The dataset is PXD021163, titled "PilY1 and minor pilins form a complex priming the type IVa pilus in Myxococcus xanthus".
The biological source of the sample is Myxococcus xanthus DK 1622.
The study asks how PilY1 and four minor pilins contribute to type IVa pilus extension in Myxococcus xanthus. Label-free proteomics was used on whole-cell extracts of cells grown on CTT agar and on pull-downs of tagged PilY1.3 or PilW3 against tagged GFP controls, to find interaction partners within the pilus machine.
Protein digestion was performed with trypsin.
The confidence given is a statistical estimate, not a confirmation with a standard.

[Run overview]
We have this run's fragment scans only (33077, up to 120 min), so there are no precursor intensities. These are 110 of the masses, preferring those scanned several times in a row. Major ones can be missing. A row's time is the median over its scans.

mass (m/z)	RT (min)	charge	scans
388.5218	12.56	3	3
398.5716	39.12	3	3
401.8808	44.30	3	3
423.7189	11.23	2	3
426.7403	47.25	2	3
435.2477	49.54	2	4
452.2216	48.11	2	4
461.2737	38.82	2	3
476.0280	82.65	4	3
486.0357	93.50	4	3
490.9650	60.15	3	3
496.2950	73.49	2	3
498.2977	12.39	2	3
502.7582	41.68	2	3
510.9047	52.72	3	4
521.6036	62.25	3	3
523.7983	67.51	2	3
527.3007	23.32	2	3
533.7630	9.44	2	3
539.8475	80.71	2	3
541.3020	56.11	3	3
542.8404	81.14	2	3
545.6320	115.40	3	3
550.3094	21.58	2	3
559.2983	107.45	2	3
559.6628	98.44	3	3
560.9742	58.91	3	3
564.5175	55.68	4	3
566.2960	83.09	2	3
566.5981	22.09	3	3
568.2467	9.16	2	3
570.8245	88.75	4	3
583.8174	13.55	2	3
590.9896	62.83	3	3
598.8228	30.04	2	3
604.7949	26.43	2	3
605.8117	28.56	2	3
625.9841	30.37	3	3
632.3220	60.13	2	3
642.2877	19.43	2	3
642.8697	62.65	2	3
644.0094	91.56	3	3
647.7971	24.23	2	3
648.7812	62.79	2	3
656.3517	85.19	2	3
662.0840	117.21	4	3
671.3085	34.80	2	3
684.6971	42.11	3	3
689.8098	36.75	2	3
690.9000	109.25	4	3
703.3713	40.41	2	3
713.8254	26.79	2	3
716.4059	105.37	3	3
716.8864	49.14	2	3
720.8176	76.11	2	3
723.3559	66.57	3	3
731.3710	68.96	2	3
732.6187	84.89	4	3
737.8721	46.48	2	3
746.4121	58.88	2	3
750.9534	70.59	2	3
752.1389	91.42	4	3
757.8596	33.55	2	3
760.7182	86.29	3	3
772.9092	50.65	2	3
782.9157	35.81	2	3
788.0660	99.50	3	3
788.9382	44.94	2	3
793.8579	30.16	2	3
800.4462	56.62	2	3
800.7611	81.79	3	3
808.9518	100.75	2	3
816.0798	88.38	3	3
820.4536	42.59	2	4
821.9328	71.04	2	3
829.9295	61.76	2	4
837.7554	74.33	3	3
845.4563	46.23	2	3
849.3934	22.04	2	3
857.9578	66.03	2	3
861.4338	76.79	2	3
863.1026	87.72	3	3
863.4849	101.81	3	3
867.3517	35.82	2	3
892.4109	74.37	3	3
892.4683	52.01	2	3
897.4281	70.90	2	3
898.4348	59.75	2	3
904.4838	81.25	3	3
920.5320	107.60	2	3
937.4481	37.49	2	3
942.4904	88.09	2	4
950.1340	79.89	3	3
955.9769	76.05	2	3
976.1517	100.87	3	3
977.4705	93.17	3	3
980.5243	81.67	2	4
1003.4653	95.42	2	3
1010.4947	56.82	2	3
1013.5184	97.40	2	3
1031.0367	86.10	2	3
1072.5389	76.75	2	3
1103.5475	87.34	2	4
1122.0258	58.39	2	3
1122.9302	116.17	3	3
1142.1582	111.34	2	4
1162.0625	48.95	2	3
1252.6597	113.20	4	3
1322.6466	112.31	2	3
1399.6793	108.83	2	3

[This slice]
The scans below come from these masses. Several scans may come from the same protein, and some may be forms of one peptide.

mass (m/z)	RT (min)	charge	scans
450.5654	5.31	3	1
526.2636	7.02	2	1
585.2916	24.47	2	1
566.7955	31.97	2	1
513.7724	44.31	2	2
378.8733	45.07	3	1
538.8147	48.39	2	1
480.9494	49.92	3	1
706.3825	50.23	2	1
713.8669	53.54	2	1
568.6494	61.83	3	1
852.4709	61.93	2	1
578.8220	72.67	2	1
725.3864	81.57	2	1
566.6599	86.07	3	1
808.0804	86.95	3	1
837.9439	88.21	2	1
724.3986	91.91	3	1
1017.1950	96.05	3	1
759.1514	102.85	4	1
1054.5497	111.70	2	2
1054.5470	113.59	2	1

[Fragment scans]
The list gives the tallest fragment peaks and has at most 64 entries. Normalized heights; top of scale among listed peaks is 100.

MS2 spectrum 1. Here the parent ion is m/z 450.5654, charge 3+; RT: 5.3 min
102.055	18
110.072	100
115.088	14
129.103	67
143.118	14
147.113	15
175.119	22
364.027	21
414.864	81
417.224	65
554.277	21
Explained peaks: y1 at 175.119; y5 at 554.277; b3 at 417.224; imm. H at 110.072
Likeliest peptide: RPYPPGQHGQGR
Confidence: 0.90
Next best: -
From: Small ribosomal subunit protein uS4A (rpsD1, Q1D749)

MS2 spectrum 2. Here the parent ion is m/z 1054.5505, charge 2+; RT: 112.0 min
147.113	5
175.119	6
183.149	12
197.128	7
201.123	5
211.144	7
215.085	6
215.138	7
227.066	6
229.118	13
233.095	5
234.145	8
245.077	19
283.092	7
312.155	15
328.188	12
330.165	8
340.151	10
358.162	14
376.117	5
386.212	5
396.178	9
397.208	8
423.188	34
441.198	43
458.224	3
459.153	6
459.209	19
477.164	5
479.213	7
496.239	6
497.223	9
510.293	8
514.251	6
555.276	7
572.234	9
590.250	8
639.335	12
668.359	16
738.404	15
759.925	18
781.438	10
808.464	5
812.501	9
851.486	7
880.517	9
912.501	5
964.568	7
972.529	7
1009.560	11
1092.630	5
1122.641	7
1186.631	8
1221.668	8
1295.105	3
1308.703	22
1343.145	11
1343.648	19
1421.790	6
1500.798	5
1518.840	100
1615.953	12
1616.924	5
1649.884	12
Explained peaks: y1 at 147.113; y2 at 234.145; y3 at 397.208; y4 at 510.293; y5 at 639.335; y6 at 738.404; y7 at 851.486; y8 at 964.568; y9 at 1092.630; y10 at 1221.668; y11 at 1308.703; y12 at 1421.790; y13 at 1518.840; y13++ at 759.925; y14 at 1649.884; b2 at 245.077; b3 at 358.162; b4 at 459.209; b5 at 590.250; b2-H2O at 227.066; b3-H2O at 340.151; b4-H2O at 441.198; b5-H2O at 572.234; a3 at 330.165; int PI-CO at 183.149; int LT-H2O at 197.128; int IS at 201.123; int PI at 211.144; int TM-H2O at 215.085; int LT at 215.138; int DL at 229.118; int TM at 233.095; int ISEQ at 458.224; int PISEQ at 555.276; int PISEQL at 668.359
Likeliest peptide: EDLTMPISEQLIVELYSK
Confidence: 0.99
Next best: -
From: Small ribosomal subunit protein uS4A (rpsD1, Q1D749)

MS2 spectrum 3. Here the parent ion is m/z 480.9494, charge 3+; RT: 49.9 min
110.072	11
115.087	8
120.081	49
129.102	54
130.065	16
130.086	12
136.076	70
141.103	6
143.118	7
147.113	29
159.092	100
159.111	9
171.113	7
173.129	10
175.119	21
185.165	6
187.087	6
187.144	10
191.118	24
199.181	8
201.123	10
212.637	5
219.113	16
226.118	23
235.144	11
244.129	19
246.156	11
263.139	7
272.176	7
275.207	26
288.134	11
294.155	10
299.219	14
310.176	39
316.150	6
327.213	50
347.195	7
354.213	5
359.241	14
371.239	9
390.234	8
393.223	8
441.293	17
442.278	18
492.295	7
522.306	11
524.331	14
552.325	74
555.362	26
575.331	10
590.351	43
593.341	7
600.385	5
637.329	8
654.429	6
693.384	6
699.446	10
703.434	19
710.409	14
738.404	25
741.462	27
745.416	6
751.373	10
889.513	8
Explained peaks: y1 at 147.113; y2 at 275.207; y3 at 390.234; y5 at 590.351; y6 at 703.434; y7 at 889.513; b3 at 327.213; b4++ at 212.637; b5 at 552.325; b6 at 738.404; y1-H2O at 129.102; y1-NH3 at 130.086; a3 at 299.219; a5 at 524.331; a6 at 710.409; int SLD at 316.150; imm. W at 159.092
Likeliest peptide: RGIPQWISLDKK
Confidence: 0.99
Next best: -
From: Small ribosomal subunit protein uS4A (rpsD1, Q1D749)
Likely interfering peptide: GVHVVTVNDYLAR/3 at m/z 481.60, with y1 at 175.119; y2 at 246.156; b3 at 294.155; y3 at 359.241; b4 at 393.223; b5 at 492.295; y4 at 522.306; b6 at 593.341; y5 at 637.329; y6 at 751.373

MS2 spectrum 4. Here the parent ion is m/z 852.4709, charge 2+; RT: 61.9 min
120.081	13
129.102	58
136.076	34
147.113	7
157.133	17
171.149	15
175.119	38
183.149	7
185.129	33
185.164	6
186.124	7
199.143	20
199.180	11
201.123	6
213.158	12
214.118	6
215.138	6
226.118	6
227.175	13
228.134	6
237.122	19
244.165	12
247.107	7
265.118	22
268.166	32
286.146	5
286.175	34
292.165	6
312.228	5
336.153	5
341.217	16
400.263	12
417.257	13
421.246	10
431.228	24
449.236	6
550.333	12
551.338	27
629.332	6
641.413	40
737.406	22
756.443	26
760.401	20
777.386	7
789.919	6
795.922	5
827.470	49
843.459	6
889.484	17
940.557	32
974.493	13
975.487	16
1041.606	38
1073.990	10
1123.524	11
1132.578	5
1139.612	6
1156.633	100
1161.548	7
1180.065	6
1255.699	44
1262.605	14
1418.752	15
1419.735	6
Explained peaks: y1 at 147.113; y2 at 244.165; y3 at 400.263; y6 at 641.413; y7 at 756.443; y8 at 827.470; y9 at 940.557; y10 at 1041.606; y11 at 1156.633; y12 at 1255.699; y13 at 1418.752; y14++ at 760.401; y15++ at 795.922; b2 at 185.129; b3 at 286.175; b4 at 449.236; y1-H2O at 129.102; y11-NH3 at 1139.612; b3-H2O at 268.166; b4-H2O at 431.228; a2 at 157.133; a4 at 421.246; precursor-H2O++ at 843.459; int TL at 215.138; int TY-CO at 237.122; int TY-H2O at 247.107; int TY at 265.118; int ATY at 336.153; imm. Y at 136.076
Likeliest peptide: LATYVDTLADAGLRPK
Confidence: 0.99
Next best: -
From: Alanine racemase domain protein (MXAN_3124, Q1D7P6)

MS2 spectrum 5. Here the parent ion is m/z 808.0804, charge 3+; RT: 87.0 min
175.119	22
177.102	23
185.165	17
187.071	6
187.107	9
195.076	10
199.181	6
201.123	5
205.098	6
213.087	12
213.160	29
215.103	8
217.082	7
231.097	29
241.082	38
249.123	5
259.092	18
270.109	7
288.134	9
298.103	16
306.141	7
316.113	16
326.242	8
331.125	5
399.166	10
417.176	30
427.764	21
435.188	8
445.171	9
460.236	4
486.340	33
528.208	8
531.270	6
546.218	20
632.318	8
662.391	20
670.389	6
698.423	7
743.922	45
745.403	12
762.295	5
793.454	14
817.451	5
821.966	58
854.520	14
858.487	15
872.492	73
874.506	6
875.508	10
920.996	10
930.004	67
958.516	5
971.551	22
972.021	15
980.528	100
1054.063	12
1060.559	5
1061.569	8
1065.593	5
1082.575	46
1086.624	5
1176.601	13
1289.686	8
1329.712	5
Explained peaks: y1 at 175.119; y4 at 486.340; y6 at 698.423; y7 at 854.520; y7++ at 427.764; y12++ at 662.391; y13++ at 743.922; y14++ at 793.454; y15++ at 821.966; y16++ at 872.492; y17++ at 930.004; y18++ at 980.528; y19++ at 1054.063; y20++ at 1082.575; b2 at 259.092; b3 at 316.113; y17-H2O++ at 920.996; y18-NH3++ at 972.021; b2-H2O at 241.082; b3-H2O at 298.103; b4-H2O at 445.171; b5-H2O at 546.218; b7-H2O at 762.295; a2 at 231.097; int GF-CO at 177.102; int VL-CO at 185.165; int EG at 187.071; int DV-CO at 187.107; int GF at 205.098; int PD at 213.087; int VL at 213.160; int DV at 215.103; int TD at 217.082; int FT at 249.123; int EGFT at 435.188
Likeliest peptide: EEGFTDTGVYGALLDRPDVLVR
Confidence: 0.99
Next best: -
From: Alanine racemase domain protein (MXAN_3124, Q1D7P6)

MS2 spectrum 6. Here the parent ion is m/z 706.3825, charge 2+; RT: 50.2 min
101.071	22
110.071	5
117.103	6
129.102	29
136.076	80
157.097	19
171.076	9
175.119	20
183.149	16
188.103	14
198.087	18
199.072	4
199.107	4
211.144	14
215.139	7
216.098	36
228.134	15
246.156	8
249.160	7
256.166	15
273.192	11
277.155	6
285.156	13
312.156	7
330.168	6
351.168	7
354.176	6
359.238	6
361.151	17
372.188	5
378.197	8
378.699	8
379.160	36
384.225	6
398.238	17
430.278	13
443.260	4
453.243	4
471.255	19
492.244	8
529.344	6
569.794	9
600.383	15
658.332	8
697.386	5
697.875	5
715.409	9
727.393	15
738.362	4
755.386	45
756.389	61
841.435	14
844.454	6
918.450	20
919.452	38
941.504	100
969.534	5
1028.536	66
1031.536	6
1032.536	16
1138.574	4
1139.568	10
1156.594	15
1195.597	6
Explained peaks: y1 at 175.119; y2 at 246.156; y3 at 359.238; y4 at 430.278; y5 at 529.344; y6 at 600.383; y7 at 715.409; y8 at 844.454; y9 at 941.504; y10 at 1028.536; y11 at 1156.594; b2 at 157.097; b3 at 256.166; b4 at 384.225; b5 at 471.255; y11-NH3 at 1139.568; y11-H2O++ at 569.794; b5-H2O at 453.243; a2 at 129.102; a5 at 443.260; int GVQ at 285.156; int GVQS at 372.188; imm. Q at 101.071
Likeliest peptide: VGVQSPEDAVALAR
Confidence: 0.99
Next best: -
From: Alanine racemase domain protein (MXAN_3124, Q1D7P6)
Likely interfering peptide: NTYIYPPAPSMR/2 at m/z 705.35, with b2 at 216.098; b3 at 379.160; b4 at 492.244; y6 at 658.332; y7 at 755.386; y8 at 918.450; y9 at 1031.536

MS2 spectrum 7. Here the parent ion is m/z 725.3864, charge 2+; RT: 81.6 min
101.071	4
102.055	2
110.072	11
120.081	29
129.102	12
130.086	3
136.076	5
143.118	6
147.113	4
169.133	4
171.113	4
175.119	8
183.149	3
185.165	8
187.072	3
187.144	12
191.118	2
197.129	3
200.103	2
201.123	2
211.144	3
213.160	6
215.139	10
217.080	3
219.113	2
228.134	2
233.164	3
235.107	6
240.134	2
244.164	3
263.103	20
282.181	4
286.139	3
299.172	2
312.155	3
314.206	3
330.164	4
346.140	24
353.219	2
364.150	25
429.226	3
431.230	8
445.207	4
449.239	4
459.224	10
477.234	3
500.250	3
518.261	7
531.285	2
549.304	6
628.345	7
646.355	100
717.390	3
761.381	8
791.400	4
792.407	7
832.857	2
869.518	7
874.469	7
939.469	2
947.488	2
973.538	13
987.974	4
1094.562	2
Explained peaks: y1 at 147.113; y5 at 549.304; y6 at 646.355; y7 at 761.381; y8 at 874.469; y9 at 973.538; b2 at 263.103; b3 at 364.150; b4 at 477.234; y1-H2O at 129.102; y1-NH3 at 130.086; y2-NH3 at 201.123; y6-H2O at 628.345; y8-NH3++ at 429.226; b3-H2O at 346.140; b4-H2O at 459.224; a2 at 235.107; a4 at 449.239; int IV-CO at 185.165; int TI-CO at 187.144; int FA-CO at 191.118; int TI-H2O at 197.129; int IV at 213.160; int TI at 215.139; int DT at 217.080; int FA at 219.113; int DTI-H2O at 312.155; int TIV at 314.206; int DTI at 330.164; int PPSFA at 500.250; imm. F at 120.081
Likeliest peptide: FDTIVLDPPSFAK
Confidence: 0.99
Next best: -
From: RlmI-like PUA domain-containing protein (MXAN_5568, Q1D0W6)

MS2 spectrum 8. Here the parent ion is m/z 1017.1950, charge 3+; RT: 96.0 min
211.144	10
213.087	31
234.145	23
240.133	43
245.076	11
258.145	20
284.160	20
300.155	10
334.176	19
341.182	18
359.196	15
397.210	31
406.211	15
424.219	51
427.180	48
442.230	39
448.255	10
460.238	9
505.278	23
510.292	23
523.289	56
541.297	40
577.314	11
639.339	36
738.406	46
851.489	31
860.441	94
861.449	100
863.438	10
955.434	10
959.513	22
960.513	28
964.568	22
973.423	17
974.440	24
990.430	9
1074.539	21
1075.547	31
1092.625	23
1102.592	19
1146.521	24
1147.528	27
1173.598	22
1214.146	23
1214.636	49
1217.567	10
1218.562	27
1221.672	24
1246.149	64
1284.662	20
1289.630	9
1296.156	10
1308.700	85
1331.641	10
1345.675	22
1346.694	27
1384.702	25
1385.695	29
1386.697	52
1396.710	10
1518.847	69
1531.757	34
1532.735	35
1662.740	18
Against scan 2, the neutral mass is about 941.48 Da heavier. The peaks in common include scan 2's y5, y6, y7, y8, y9, y10, y11 and y13. Shifted by that mass: that scan's b5 to 1531.757 (b14 here).
Explained peaks: y2 at 234.145; y3 at 397.210; y4 at 510.292; y5 at 639.339; y6 at 738.406; y7 at 851.489; y8 at 964.568; y9 at 1092.625; y10 at 1221.672; y11 at 1308.700; y13 at 1518.847; y21++ at 1246.149; y24++ at 1396.710; b3 at 258.145; b4 at 359.196; b5 at 460.238; b13 at 1384.702; b14 at 1531.757; y21-CH4SO++ at 1214.146; b3-H2O at 240.133; b4-H2O at 341.182; b5-H2O at 442.230; b6-H2O at 541.297; b13 13C at 1385.695
Likeliest peptide: GTVTTVPNREDLTM[Oxidation]PISEQLIVELYSK
Confidence: 0.99
Next best: -
From: Small ribosomal subunit protein uS4A (rpsD1, Q1D749)

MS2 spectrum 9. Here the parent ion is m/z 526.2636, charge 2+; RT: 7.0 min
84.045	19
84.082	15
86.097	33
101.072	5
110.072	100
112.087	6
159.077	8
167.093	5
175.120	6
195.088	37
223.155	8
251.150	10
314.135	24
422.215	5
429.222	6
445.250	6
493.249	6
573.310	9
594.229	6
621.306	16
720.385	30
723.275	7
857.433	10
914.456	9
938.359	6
Explained peaks: y1 at 175.120; y4 at 445.250; y5 at 573.310; y6 at 720.385; y7 at 857.433; y7++ at 429.222; y8 at 914.456; b2 at 195.088; b3-H2O at 314.135; a2 at 167.093; imm. Q-NH3 at 84.045; imm. Q at 101.072; imm. H at 110.072; imm. R-NH3 at 112.087
Likeliest peptide: HGHFQVNGR
Confidence: 0.99
Next best: -
From: Small ribosomal subunit protein uS4A (rpsD1, Q1D749)

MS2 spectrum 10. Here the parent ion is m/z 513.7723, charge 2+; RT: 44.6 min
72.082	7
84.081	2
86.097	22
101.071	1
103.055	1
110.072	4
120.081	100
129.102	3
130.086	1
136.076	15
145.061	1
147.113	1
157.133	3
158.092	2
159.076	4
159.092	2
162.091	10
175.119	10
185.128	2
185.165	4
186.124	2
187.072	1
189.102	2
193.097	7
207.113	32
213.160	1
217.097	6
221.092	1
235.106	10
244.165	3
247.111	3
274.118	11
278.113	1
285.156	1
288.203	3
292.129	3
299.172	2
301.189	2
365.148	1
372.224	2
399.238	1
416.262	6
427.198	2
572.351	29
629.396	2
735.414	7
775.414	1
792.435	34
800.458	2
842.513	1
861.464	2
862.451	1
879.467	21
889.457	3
Explained peaks: y1 at 175.119; y2 at 288.203; y3 at 416.262; y5 at 572.351; y6 at 735.414; y7 at 792.435; y8 at 879.467; b2 at 235.106; b3 at 292.129; y1-NH3 at 158.092; y3-NH3 at 399.238; y7-NH3 at 775.414; y8-H2O at 861.464; b2-H2O at 217.097; b3-H2O at 274.118; a2 at 207.113; int SG at 145.061; int GY-CO at 193.097; int GY at 221.092; int GYG at 278.113; int GVQ at 285.156; int SGYG at 365.148; imm. V at 72.082; imm. L/I at 86.097; imm. Q at 101.071; imm. F at 120.081; imm. Y at 136.076
Likeliest peptide: FSGYGVQLR
Confidence: 0.99
Next best: -
From: Small ribosomal subunit protein uS4A (rpsD1, Q1D749)

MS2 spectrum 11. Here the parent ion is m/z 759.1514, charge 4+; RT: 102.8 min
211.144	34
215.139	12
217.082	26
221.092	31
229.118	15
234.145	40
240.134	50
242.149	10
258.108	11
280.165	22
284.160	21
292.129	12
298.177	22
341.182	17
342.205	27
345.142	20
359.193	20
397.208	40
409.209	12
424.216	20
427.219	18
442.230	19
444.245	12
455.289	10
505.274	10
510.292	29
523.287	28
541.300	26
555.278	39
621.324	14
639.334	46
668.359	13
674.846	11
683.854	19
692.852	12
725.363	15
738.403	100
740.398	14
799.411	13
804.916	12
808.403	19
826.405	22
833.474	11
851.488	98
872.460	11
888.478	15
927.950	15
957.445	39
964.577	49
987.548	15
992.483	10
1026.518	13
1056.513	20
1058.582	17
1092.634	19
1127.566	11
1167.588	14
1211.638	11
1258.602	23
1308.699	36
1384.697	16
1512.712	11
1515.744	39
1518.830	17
Relative to scan 8, the neutral mass is about 15.99 Da lighter. Recurring here: scan 8's y4, y5, y6, y7, y8, y9, y11 and y13. Moved by the same mass: that scan's b14 to 1515.744.
Explained peaks: y2 at 234.145; y3 at 397.208; y4 at 510.292; y5 at 639.334; y6 at 738.403; y7 at 851.488; y8 at 964.577; y9 at 1092.634; y11 at 1308.699; y13 at 1518.830; b4 at 359.193; b13 at 1384.697; b13++ at 692.852; b14 at 1515.744; y5-H2O at 621.324; y7-H2O at 833.474; b3-H2O at 240.134; b4-H2O at 341.182; b5-H2O at 442.230; b6-H2O at 541.300; b13-H2O++ at 683.854; b19-H2O++ at 1026.518; int PI at 211.144; int LT at 215.139; int SE at 217.082; int DL at 229.118; int QL at 242.149; int EQ at 258.108; int TVP-H2O at 280.165; int TVP at 298.177; int IVE at 342.205; int SEQ at 345.142; int PISE at 427.219; int LIVE at 455.289; int PISEQ at 555.278; int PISEQL at 668.359
Likeliest peptide: GTVTTVPNREDLTMPISEQLIVELYSK
Confidence: 0.90
Next best: -
From: Small ribosomal subunit protein uS4A (rpsD1, Q1D749)
Likely interfering peptide: YGAEDMANDIHAVATALDLER/3 at m/z 759.03, with b2 at 221.092; b3 at 292.129; y8 at 888.478; y9 at 987.548; y10 at 1058.582

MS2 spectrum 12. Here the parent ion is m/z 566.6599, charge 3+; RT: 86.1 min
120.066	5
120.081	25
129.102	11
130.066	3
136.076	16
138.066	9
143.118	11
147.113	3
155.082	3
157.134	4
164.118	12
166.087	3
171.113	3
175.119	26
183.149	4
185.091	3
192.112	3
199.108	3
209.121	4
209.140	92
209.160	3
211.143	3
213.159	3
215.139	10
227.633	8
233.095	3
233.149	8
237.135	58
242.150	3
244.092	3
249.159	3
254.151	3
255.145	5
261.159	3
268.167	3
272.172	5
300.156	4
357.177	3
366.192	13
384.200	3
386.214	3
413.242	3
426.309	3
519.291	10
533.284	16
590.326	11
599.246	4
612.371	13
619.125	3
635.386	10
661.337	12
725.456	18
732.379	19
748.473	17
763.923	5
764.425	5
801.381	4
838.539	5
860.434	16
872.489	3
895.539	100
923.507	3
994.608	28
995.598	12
Explained peaks: y1 at 175.119; y2 at 272.172; y3 at 386.214; y4 at 533.284; y5 at 661.337; y6 at 732.379; y7 at 860.434; b4 at 426.309; b6 at 612.371; b7 at 725.456; b8 at 838.539; y2-NH3 at 255.145; int IAD at 300.156; int LIAD at 413.242; imm. F at 120.081
Likeliest peptide: KALIADLLQAQFNPR
Confidence: 0.99
Next best: -
From: RlmI-like PUA domain-containing protein (MXAN_5568, Q1D0W6)
Likely interfering peptide: AVPREWLAALASASVR/3 at m/z 566.32, with b2 at 171.113; b3 at 268.167; y5 at 519.291; y6 at 590.326; b8 at 923.507

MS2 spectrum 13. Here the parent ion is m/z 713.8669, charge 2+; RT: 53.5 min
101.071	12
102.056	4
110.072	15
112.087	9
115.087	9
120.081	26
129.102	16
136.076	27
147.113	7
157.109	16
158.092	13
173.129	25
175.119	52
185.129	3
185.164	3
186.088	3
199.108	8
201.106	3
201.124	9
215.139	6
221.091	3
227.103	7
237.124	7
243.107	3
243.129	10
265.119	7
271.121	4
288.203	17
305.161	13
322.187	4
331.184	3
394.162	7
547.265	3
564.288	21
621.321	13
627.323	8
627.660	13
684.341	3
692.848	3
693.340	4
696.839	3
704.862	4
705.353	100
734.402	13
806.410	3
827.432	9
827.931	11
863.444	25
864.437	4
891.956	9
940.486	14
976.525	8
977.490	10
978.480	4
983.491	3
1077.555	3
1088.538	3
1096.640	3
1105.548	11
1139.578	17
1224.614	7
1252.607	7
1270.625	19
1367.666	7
Explained peaks: y1 at 175.119; y2 at 322.187; y4 at 564.288; y5 at 693.340; y6 at 806.410; y8 at 976.525; y9 at 1139.578; y10 at 1270.625; b5 at 621.321; b6 at 734.402; b7 at 863.444; b8 at 977.490; b9 at 1105.548; b10 at 1252.607; y1-H2O at 157.109; y1-NH3 at 158.092; y2-NH3 at 305.161; y4-NH3 at 547.265; b2-NH3 at 271.121; a9 at 1077.555; a10 at 1224.614; precursor-H2O++ at 704.862; precursor-NH3++ at 705.353; int YG at 221.091; int NQ at 243.107; imm. Q at 101.071; imm. E at 102.056; imm. R-NH3 at 112.087; imm. F at 120.081; imm. Y at 136.076
Likeliest peptide: RMYGLLENQFR
Confidence: 0.99
Next best: -
From: Small ribosomal subunit protein uS4A (rpsD1, Q1D749)

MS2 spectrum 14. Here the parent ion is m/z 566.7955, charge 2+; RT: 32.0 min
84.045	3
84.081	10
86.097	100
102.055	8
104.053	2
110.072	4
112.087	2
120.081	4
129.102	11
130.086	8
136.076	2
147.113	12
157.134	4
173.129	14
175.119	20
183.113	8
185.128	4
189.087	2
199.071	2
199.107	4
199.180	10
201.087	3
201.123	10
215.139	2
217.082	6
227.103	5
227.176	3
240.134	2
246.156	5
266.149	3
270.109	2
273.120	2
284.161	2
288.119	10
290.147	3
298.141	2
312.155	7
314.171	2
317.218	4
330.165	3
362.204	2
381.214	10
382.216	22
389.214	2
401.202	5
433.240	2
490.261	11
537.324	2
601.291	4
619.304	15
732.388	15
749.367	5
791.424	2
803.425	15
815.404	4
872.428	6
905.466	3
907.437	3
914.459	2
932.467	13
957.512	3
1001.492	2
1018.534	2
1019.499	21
Explained peaks: y1 at 175.119; y2 at 290.147; y3 at 389.214; y4 at 490.261; y5 at 619.304; y6 at 732.388; y7 at 803.425; y8 at 932.467; y9 at 1019.499; b2 at 201.123; b3 at 330.165; b4 at 401.202; y2-NH3 at 273.120; y5-H2O at 601.291; y8-H2O at 914.459; y9-H2O at 1001.492; b2-H2O at 183.113; b3-H2O at 312.155; a2 at 173.129; int AL-CO at 157.134; int AL at 185.128; int SE-CO at 189.087; int SE-H2O at 199.071; int EA at 201.087; int SE at 217.082; int SEA-H2O at 270.109; int SEA at 288.119; int EAL at 314.171; imm. E-H2O at 84.045; imm. L/I at 86.097; imm. E at 102.055; imm. R-NH3 at 112.087
Likeliest peptide: ISEALETVDR
Confidence: 0.99
Next best: -
From: Small ribosomal subunit protein uS4A (rpsD1, Q1D749)
Likely interfering peptide: LLNSGTLAGTGK/2 at m/z 566.32, with y1 at 147.113; b2 at 227.176; y4 at 362.204; y5 at 433.240; y9 at 791.424; y10 at 905.466

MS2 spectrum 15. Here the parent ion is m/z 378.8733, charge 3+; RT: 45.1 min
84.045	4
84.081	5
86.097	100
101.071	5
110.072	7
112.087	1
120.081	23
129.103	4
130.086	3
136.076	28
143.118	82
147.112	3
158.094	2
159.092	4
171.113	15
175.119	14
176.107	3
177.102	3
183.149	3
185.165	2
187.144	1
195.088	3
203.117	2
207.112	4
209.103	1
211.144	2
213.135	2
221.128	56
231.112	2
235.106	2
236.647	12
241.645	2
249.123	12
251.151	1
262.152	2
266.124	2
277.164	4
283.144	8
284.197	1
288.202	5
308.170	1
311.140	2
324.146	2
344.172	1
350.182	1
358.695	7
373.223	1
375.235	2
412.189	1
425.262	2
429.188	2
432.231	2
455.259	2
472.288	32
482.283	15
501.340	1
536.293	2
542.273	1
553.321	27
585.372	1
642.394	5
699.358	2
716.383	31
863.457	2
Explained peaks: y1 at 175.119; y2 at 288.202; y3 at 425.262; y3++ at 213.135; y4 at 482.283; y4++ at 241.645; y5 at 553.321; y5++ at 277.164; y6 at 716.383; y6++ at 358.695; y7 at 863.457; y7++ at 432.231; b2 at 171.113; y1-NH3 at 158.094; y5-NH3 at 536.293; y6-NH3 at 699.358; y6-NH3++ at 350.182; a2 at 143.118; int GH at 195.088; int YA-CO at 207.112; int TF-CO at 221.128; int TF-H2O at 231.112; int YA at 235.106; int TF at 249.123; int HL at 251.151; int AGH at 266.124; int FY-CO at 283.144; int GHL at 308.170; int FY at 311.140; int TFY at 412.189; int YAGH at 429.188; imm. L/I at 86.097; imm. H at 110.072; imm. R-NH3 at 112.087; imm. F at 120.081; imm. Y at 136.076
Likeliest peptide: GITFYAGHLR
Confidence: 0.99
Next best: -
From: Alanine racemase domain protein (MXAN_3124, Q1D7P6)

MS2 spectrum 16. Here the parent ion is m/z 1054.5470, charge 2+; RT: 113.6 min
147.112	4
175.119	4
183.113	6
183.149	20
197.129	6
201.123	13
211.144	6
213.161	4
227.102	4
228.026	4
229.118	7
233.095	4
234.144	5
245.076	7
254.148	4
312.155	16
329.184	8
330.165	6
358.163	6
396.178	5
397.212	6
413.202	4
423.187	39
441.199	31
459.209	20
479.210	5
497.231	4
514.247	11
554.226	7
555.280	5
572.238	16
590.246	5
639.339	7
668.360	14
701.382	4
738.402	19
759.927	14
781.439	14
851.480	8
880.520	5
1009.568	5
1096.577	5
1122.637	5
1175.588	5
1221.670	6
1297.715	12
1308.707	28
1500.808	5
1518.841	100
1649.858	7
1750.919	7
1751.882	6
Same precursor as scan 2, but 2 min later. The peaks in common include that scan's y5, y6, y7, y10, y11, y13, y13++ and y14.
Explained peaks: y1 at 147.112; y2 at 234.144; y3 at 397.212; y5 at 639.339; y6 at 738.402; y7 at 851.480; y10 at 1221.670; y11 at 1308.707; y13 at 1518.841; y13++ at 759.927; y14 at 1649.858; y15 at 1750.919; b2 at 245.076; b3 at 358.163; b4 at 459.209; b5 at 590.246; y13-H2O at 1500.808; b4-H2O at 441.199; b5-H2O at 572.238; a3 at 330.165; int IS-H2O at 183.113; int PI-CO at 183.149; int IS at 201.123; int PI at 211.144; int IV at 213.161; int DL at 229.118; int TM at 233.095; int PISEQ at 555.280; int PISEQL at 668.360
Likeliest peptide: EDLTMPISEQLIVELYSK
Confidence: 0.99
Next best: -
From: Small ribosomal subunit protein uS4A (rpsD1, Q1D749)

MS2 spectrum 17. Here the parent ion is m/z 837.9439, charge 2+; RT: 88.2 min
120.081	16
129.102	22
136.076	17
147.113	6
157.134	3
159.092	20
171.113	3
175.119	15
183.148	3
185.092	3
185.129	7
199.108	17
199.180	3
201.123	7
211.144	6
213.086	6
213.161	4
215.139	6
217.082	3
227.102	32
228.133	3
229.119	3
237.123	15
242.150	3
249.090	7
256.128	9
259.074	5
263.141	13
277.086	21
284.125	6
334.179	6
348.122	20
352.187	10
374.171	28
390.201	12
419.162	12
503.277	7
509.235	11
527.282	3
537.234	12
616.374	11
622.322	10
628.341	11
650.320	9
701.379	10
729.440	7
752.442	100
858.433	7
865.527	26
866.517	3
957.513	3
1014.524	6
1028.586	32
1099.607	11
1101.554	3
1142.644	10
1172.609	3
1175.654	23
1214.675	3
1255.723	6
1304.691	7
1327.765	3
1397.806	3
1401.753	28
Explained peaks: y1 at 175.119; y7 at 752.442; y8 at 865.527; y9 at 1028.586; y10 at 1175.654; y11 at 1304.691; y12 at 1401.753; y12++ at 701.379; b3-H2O at 256.128; int PEF at 374.171; int PEFY at 537.234; int PEFYL at 650.320; imm. F at 120.081; imm. Y at 136.076
Likeliest peptide: SSVPEFYLPLAQAPR
Confidence: 0.98
Next best: -
From: ABC transporter ATP-binding protein (MXAN_5168, Q1D202)
Likely interfering peptide: M[Oxidation]EAALNDALILINEK/2 at m/z 837.44, with y1 at 147.113; b2 at 277.086; b3 at 348.122; y3 at 390.201; b4 at 419.162; y10 at 1142.644; y11 at 1255.723; y13 at 1397.806

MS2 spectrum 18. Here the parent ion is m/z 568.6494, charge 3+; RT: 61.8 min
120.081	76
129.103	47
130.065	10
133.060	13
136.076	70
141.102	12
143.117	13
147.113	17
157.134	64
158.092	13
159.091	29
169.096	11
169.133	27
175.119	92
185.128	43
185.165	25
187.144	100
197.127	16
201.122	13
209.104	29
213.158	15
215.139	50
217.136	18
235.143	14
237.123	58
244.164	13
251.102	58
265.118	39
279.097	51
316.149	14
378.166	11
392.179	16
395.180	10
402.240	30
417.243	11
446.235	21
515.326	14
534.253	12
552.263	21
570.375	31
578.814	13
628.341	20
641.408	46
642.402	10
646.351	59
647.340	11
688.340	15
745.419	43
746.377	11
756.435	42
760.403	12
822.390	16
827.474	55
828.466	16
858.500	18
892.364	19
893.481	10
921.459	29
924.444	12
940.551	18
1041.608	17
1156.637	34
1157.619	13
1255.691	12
The same neutral mass as scan 4, in a different charge state and at about the same time. Shared peaks include that scan's y6, y7, y8, y9, y10, y11, y12 and y14++.
Explained peaks: y1 at 147.113; y2 at 244.164; y5 at 570.375; y6 at 641.408; y7 at 756.435; y8 at 827.474; y9 at 940.551; y10 at 1041.608; y11 at 1156.637; y11++ at 578.814; y12 at 1255.691; y14++ at 760.403; b2 at 185.128; y1-H2O at 129.103; b7-H2O at 746.377; a2 at 157.134; int VDT at 316.149; int YVD at 378.166; imm. Y at 136.076
Likeliest peptide: LATYVDTLADAGLRPK
Confidence: 0.99
Next best: -
From: Alanine racemase domain protein (MXAN_3124, Q1D7P6)

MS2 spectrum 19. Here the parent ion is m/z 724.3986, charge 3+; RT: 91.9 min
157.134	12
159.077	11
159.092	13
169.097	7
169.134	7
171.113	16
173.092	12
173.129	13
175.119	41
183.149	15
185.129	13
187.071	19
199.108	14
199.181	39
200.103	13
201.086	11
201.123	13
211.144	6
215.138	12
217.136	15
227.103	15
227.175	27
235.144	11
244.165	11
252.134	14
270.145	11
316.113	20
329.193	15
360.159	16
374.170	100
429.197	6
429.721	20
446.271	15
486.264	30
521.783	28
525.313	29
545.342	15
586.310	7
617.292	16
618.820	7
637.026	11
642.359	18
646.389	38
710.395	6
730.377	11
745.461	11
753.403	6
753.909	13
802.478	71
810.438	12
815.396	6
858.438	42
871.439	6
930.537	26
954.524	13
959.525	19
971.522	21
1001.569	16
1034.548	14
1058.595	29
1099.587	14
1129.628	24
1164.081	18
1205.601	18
Explained peaks: y1 at 175.119; y4 at 446.271; y5 at 545.342; y6 at 646.389; y7 at 745.461; y8 at 802.478; y9 at 930.537; y10 at 1001.569; y11 at 1058.595; y12 at 1129.628; b2 at 199.108; b6 at 617.292; b7 at 730.377; b8 at 858.438; b9 at 971.522; a2 at 171.113; int AAG at 200.103; int PEF at 374.170
Likeliest peptide: TPEFAALQLAAGAQGVTVATVR
Confidence: 0.99
Next best: -
From: Alanine racemase domain protein (MXAN_3124, Q1D7P6)

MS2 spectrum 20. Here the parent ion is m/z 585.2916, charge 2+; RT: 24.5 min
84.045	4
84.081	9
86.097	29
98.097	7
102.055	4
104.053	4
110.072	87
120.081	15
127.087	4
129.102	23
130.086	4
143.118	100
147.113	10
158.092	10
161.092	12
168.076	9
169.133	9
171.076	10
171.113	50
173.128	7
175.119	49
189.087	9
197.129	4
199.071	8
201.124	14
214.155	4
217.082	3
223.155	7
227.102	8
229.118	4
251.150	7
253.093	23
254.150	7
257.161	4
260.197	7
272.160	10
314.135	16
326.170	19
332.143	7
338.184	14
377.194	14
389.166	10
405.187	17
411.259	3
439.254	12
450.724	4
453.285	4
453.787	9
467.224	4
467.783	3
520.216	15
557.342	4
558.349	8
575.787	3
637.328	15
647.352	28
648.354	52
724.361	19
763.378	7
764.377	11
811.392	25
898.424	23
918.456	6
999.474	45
Explained peaks: y1 at 175.119; y2 at 338.184; y3 at 467.224; y5 at 637.328; y6 at 724.361; y7 at 811.392; y8 at 898.424; y9 at 999.474; b2 at 171.113; b3 at 272.160; y1-NH3 at 158.092; b3-H2O at 254.150; a2 at 143.118; int TS-CO at 161.092; int TS-H2O at 171.076; int VT-CO at 173.128; int TS at 189.087; int VT at 201.124; imm. E-H2O at 84.045; imm. L/I at 86.097; imm. E at 102.055
Likeliest peptide: AVTSSSGLEYR
Confidence: 0.99
Next best: -
From: Alanine racemase domain protein (MXAN_3124, Q1D7P6)

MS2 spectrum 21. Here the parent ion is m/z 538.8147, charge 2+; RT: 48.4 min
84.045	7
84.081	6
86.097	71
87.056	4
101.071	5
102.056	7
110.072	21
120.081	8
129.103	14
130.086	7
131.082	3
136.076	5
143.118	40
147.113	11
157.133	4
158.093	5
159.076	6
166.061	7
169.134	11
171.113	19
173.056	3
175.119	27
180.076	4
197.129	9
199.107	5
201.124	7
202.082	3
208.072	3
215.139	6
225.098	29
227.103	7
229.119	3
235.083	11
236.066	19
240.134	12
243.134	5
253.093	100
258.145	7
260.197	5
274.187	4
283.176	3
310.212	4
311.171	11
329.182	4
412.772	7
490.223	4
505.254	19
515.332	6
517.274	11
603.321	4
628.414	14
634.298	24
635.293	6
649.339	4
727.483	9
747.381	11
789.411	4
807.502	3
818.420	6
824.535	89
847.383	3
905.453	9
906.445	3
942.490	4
Explained peaks: y1 at 175.119; y4 at 515.332; y5 at 628.414; y6 at 727.483; y7 at 824.535; y7++ at 412.772; b2 at 253.093; y1-NH3 at 158.093; y7-NH3 at 807.502; b2-H2O at 235.083; a2 at 225.098; int PV-CO at 169.134; int PV at 197.129; int PVL at 310.212; imm. L/I at 86.097; imm. N at 87.056; imm. H at 110.072
Likeliest peptide: DHPVLLNLR
Confidence: 0.99
Next best: -
From: RlmI-like PUA domain-containing protein (MXAN_5568, Q1D0W6)
Likely interfering peptide: GLSAIEGAMAR/2 at m/z 538.28, with b2 at 171.113; b3 at 258.145; b4 at 329.182; y5 at 505.254; y6 at 634.298; y7 at 747.381; y8 at 818.420; y9 at 905.453

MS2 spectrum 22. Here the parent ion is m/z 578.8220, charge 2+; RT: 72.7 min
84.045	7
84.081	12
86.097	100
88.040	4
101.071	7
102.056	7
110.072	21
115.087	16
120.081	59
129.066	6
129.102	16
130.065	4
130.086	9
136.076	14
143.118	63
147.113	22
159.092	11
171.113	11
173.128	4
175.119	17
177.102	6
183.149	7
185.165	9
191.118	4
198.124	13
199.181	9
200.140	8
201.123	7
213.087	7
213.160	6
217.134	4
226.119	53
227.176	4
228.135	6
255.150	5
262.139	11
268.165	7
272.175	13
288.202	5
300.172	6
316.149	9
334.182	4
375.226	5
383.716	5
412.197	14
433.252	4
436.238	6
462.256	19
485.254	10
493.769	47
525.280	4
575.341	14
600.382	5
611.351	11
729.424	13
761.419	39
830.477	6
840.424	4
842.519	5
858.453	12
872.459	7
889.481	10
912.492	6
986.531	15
Explained peaks: y1 at 147.113; y2 at 262.139; y3 at 375.226; y4 at 462.256; y5 at 575.341; y6 at 761.419; y7 at 889.481; y8 at 986.531; y8++ at 493.769; b2 at 171.113; b3 at 268.165; y1-H2O at 129.102; y1-NH3 at 130.086; y7-NH3 at 872.459; y7-H2O++ at 436.238; y8-NH3++ at 485.254; a2 at 143.118; int IS-CO at 173.128; int PQ-CO at 198.124; int IS at 201.123; int PQ at 226.119; int WI-CO at 272.175; int WI at 300.172; int SLD at 316.149; int PQW at 412.197; int IPQW at 525.280; imm. Q-NH3 at 84.045; imm. K-NH3 at 84.081; imm. L/I at 86.097; imm. D at 88.040; imm. Q at 101.071; imm. W at 159.092
Likeliest peptide: GIPQWISLDK
Confidence: 0.99
Next best: -
From: Small ribosomal subunit protein uS4A (rpsD1, Q1D749)

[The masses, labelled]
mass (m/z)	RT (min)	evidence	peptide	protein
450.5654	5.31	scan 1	RPYPPGQHGQGR	rpsD1
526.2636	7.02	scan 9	HGHFQVNGR	rpsD1
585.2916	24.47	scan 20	AVTSSSGLEYR	Alanine racemase domain protein (Q1D7P6)
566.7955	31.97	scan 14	ISEALETVDR	rpsD1
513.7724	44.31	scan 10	FSGYGVQLR	rpsD1
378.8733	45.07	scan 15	GITFYAGHLR	Alanine racemase domain protein (Q1D7P6)
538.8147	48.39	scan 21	DHPVLLNLR	RlmI-like PUA domain-containing protein (Q1D0W6)
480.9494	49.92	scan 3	RGIPQWISLDKK	rpsD1
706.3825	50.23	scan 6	VGVQSPEDAVALAR	Alanine racemase domain protein (Q1D7P6)
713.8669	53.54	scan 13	RMYGLLENQFR	rpsD1
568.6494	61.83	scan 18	LATYVDTLADAGLRPK	Alanine racemase domain protein (Q1D7P6)
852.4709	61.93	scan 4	LATYVDTLADAGLRPK	Alanine racemase domain protein (Q1D7P6)
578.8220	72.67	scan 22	GIPQWISLDK	rpsD1
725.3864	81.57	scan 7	FDTIVLDPPSFAK	RlmI-like PUA domain-containing protein (Q1D0W6)
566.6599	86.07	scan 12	KALIADLLQAQFNPR	RlmI-like PUA domain-containing protein (Q1D0W6)
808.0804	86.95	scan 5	EEGFTDTGVYGALLDRPDVLVR	Alanine racemase domain protein (Q1D7P6)
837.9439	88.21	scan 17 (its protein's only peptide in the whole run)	SSVPEFYLPLAQAPR	ABC transporter ATP-binding protein (Q1D202) (rests on one peptide)
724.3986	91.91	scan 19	TPEFAALQLAAGAQGVTVATVR	Alanine racemase domain protein (Q1D7P6)
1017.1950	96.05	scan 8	GTVTTVPNREDLTM[Oxidation]PISEQLIVELYSK	rpsD1
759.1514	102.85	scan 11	GTVTTVPNREDLTMPISEQLIVELYSK	rpsD1
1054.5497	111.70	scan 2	EDLTMPISEQLIVELYSK	rpsD1
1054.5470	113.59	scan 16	EDLTMPISEQLIVELYSK	rpsD1

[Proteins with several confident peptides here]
- Scans 1, 2, 3, 8, 9, 10, 11, 13, 14, 16 and 22: 9 peptides of Small ribosomal subunit protein uS4A (rpsD1, Q1D749). These scans cover residues 36-47, 50-58, 65-75, 122-130, 157-178 and 182-208 of its 208 residues.
- Scans 4, 5, 6, 15, 18, 19 and 20: 6 peptides of Alanine racemase domain protein (MXAN_3124, Q1D7P6). These scans cover residues 48-69, 142-176, 193-208 and 282-303 of its 363 residues.
- Scans 7, 12 and 21: 3 peptides of RlmI-like PUA domain-containing protein (MXAN_5568, Q1D0W6). These scans cover residues 129-143, 281-293 and 362-370 of its 383 residues.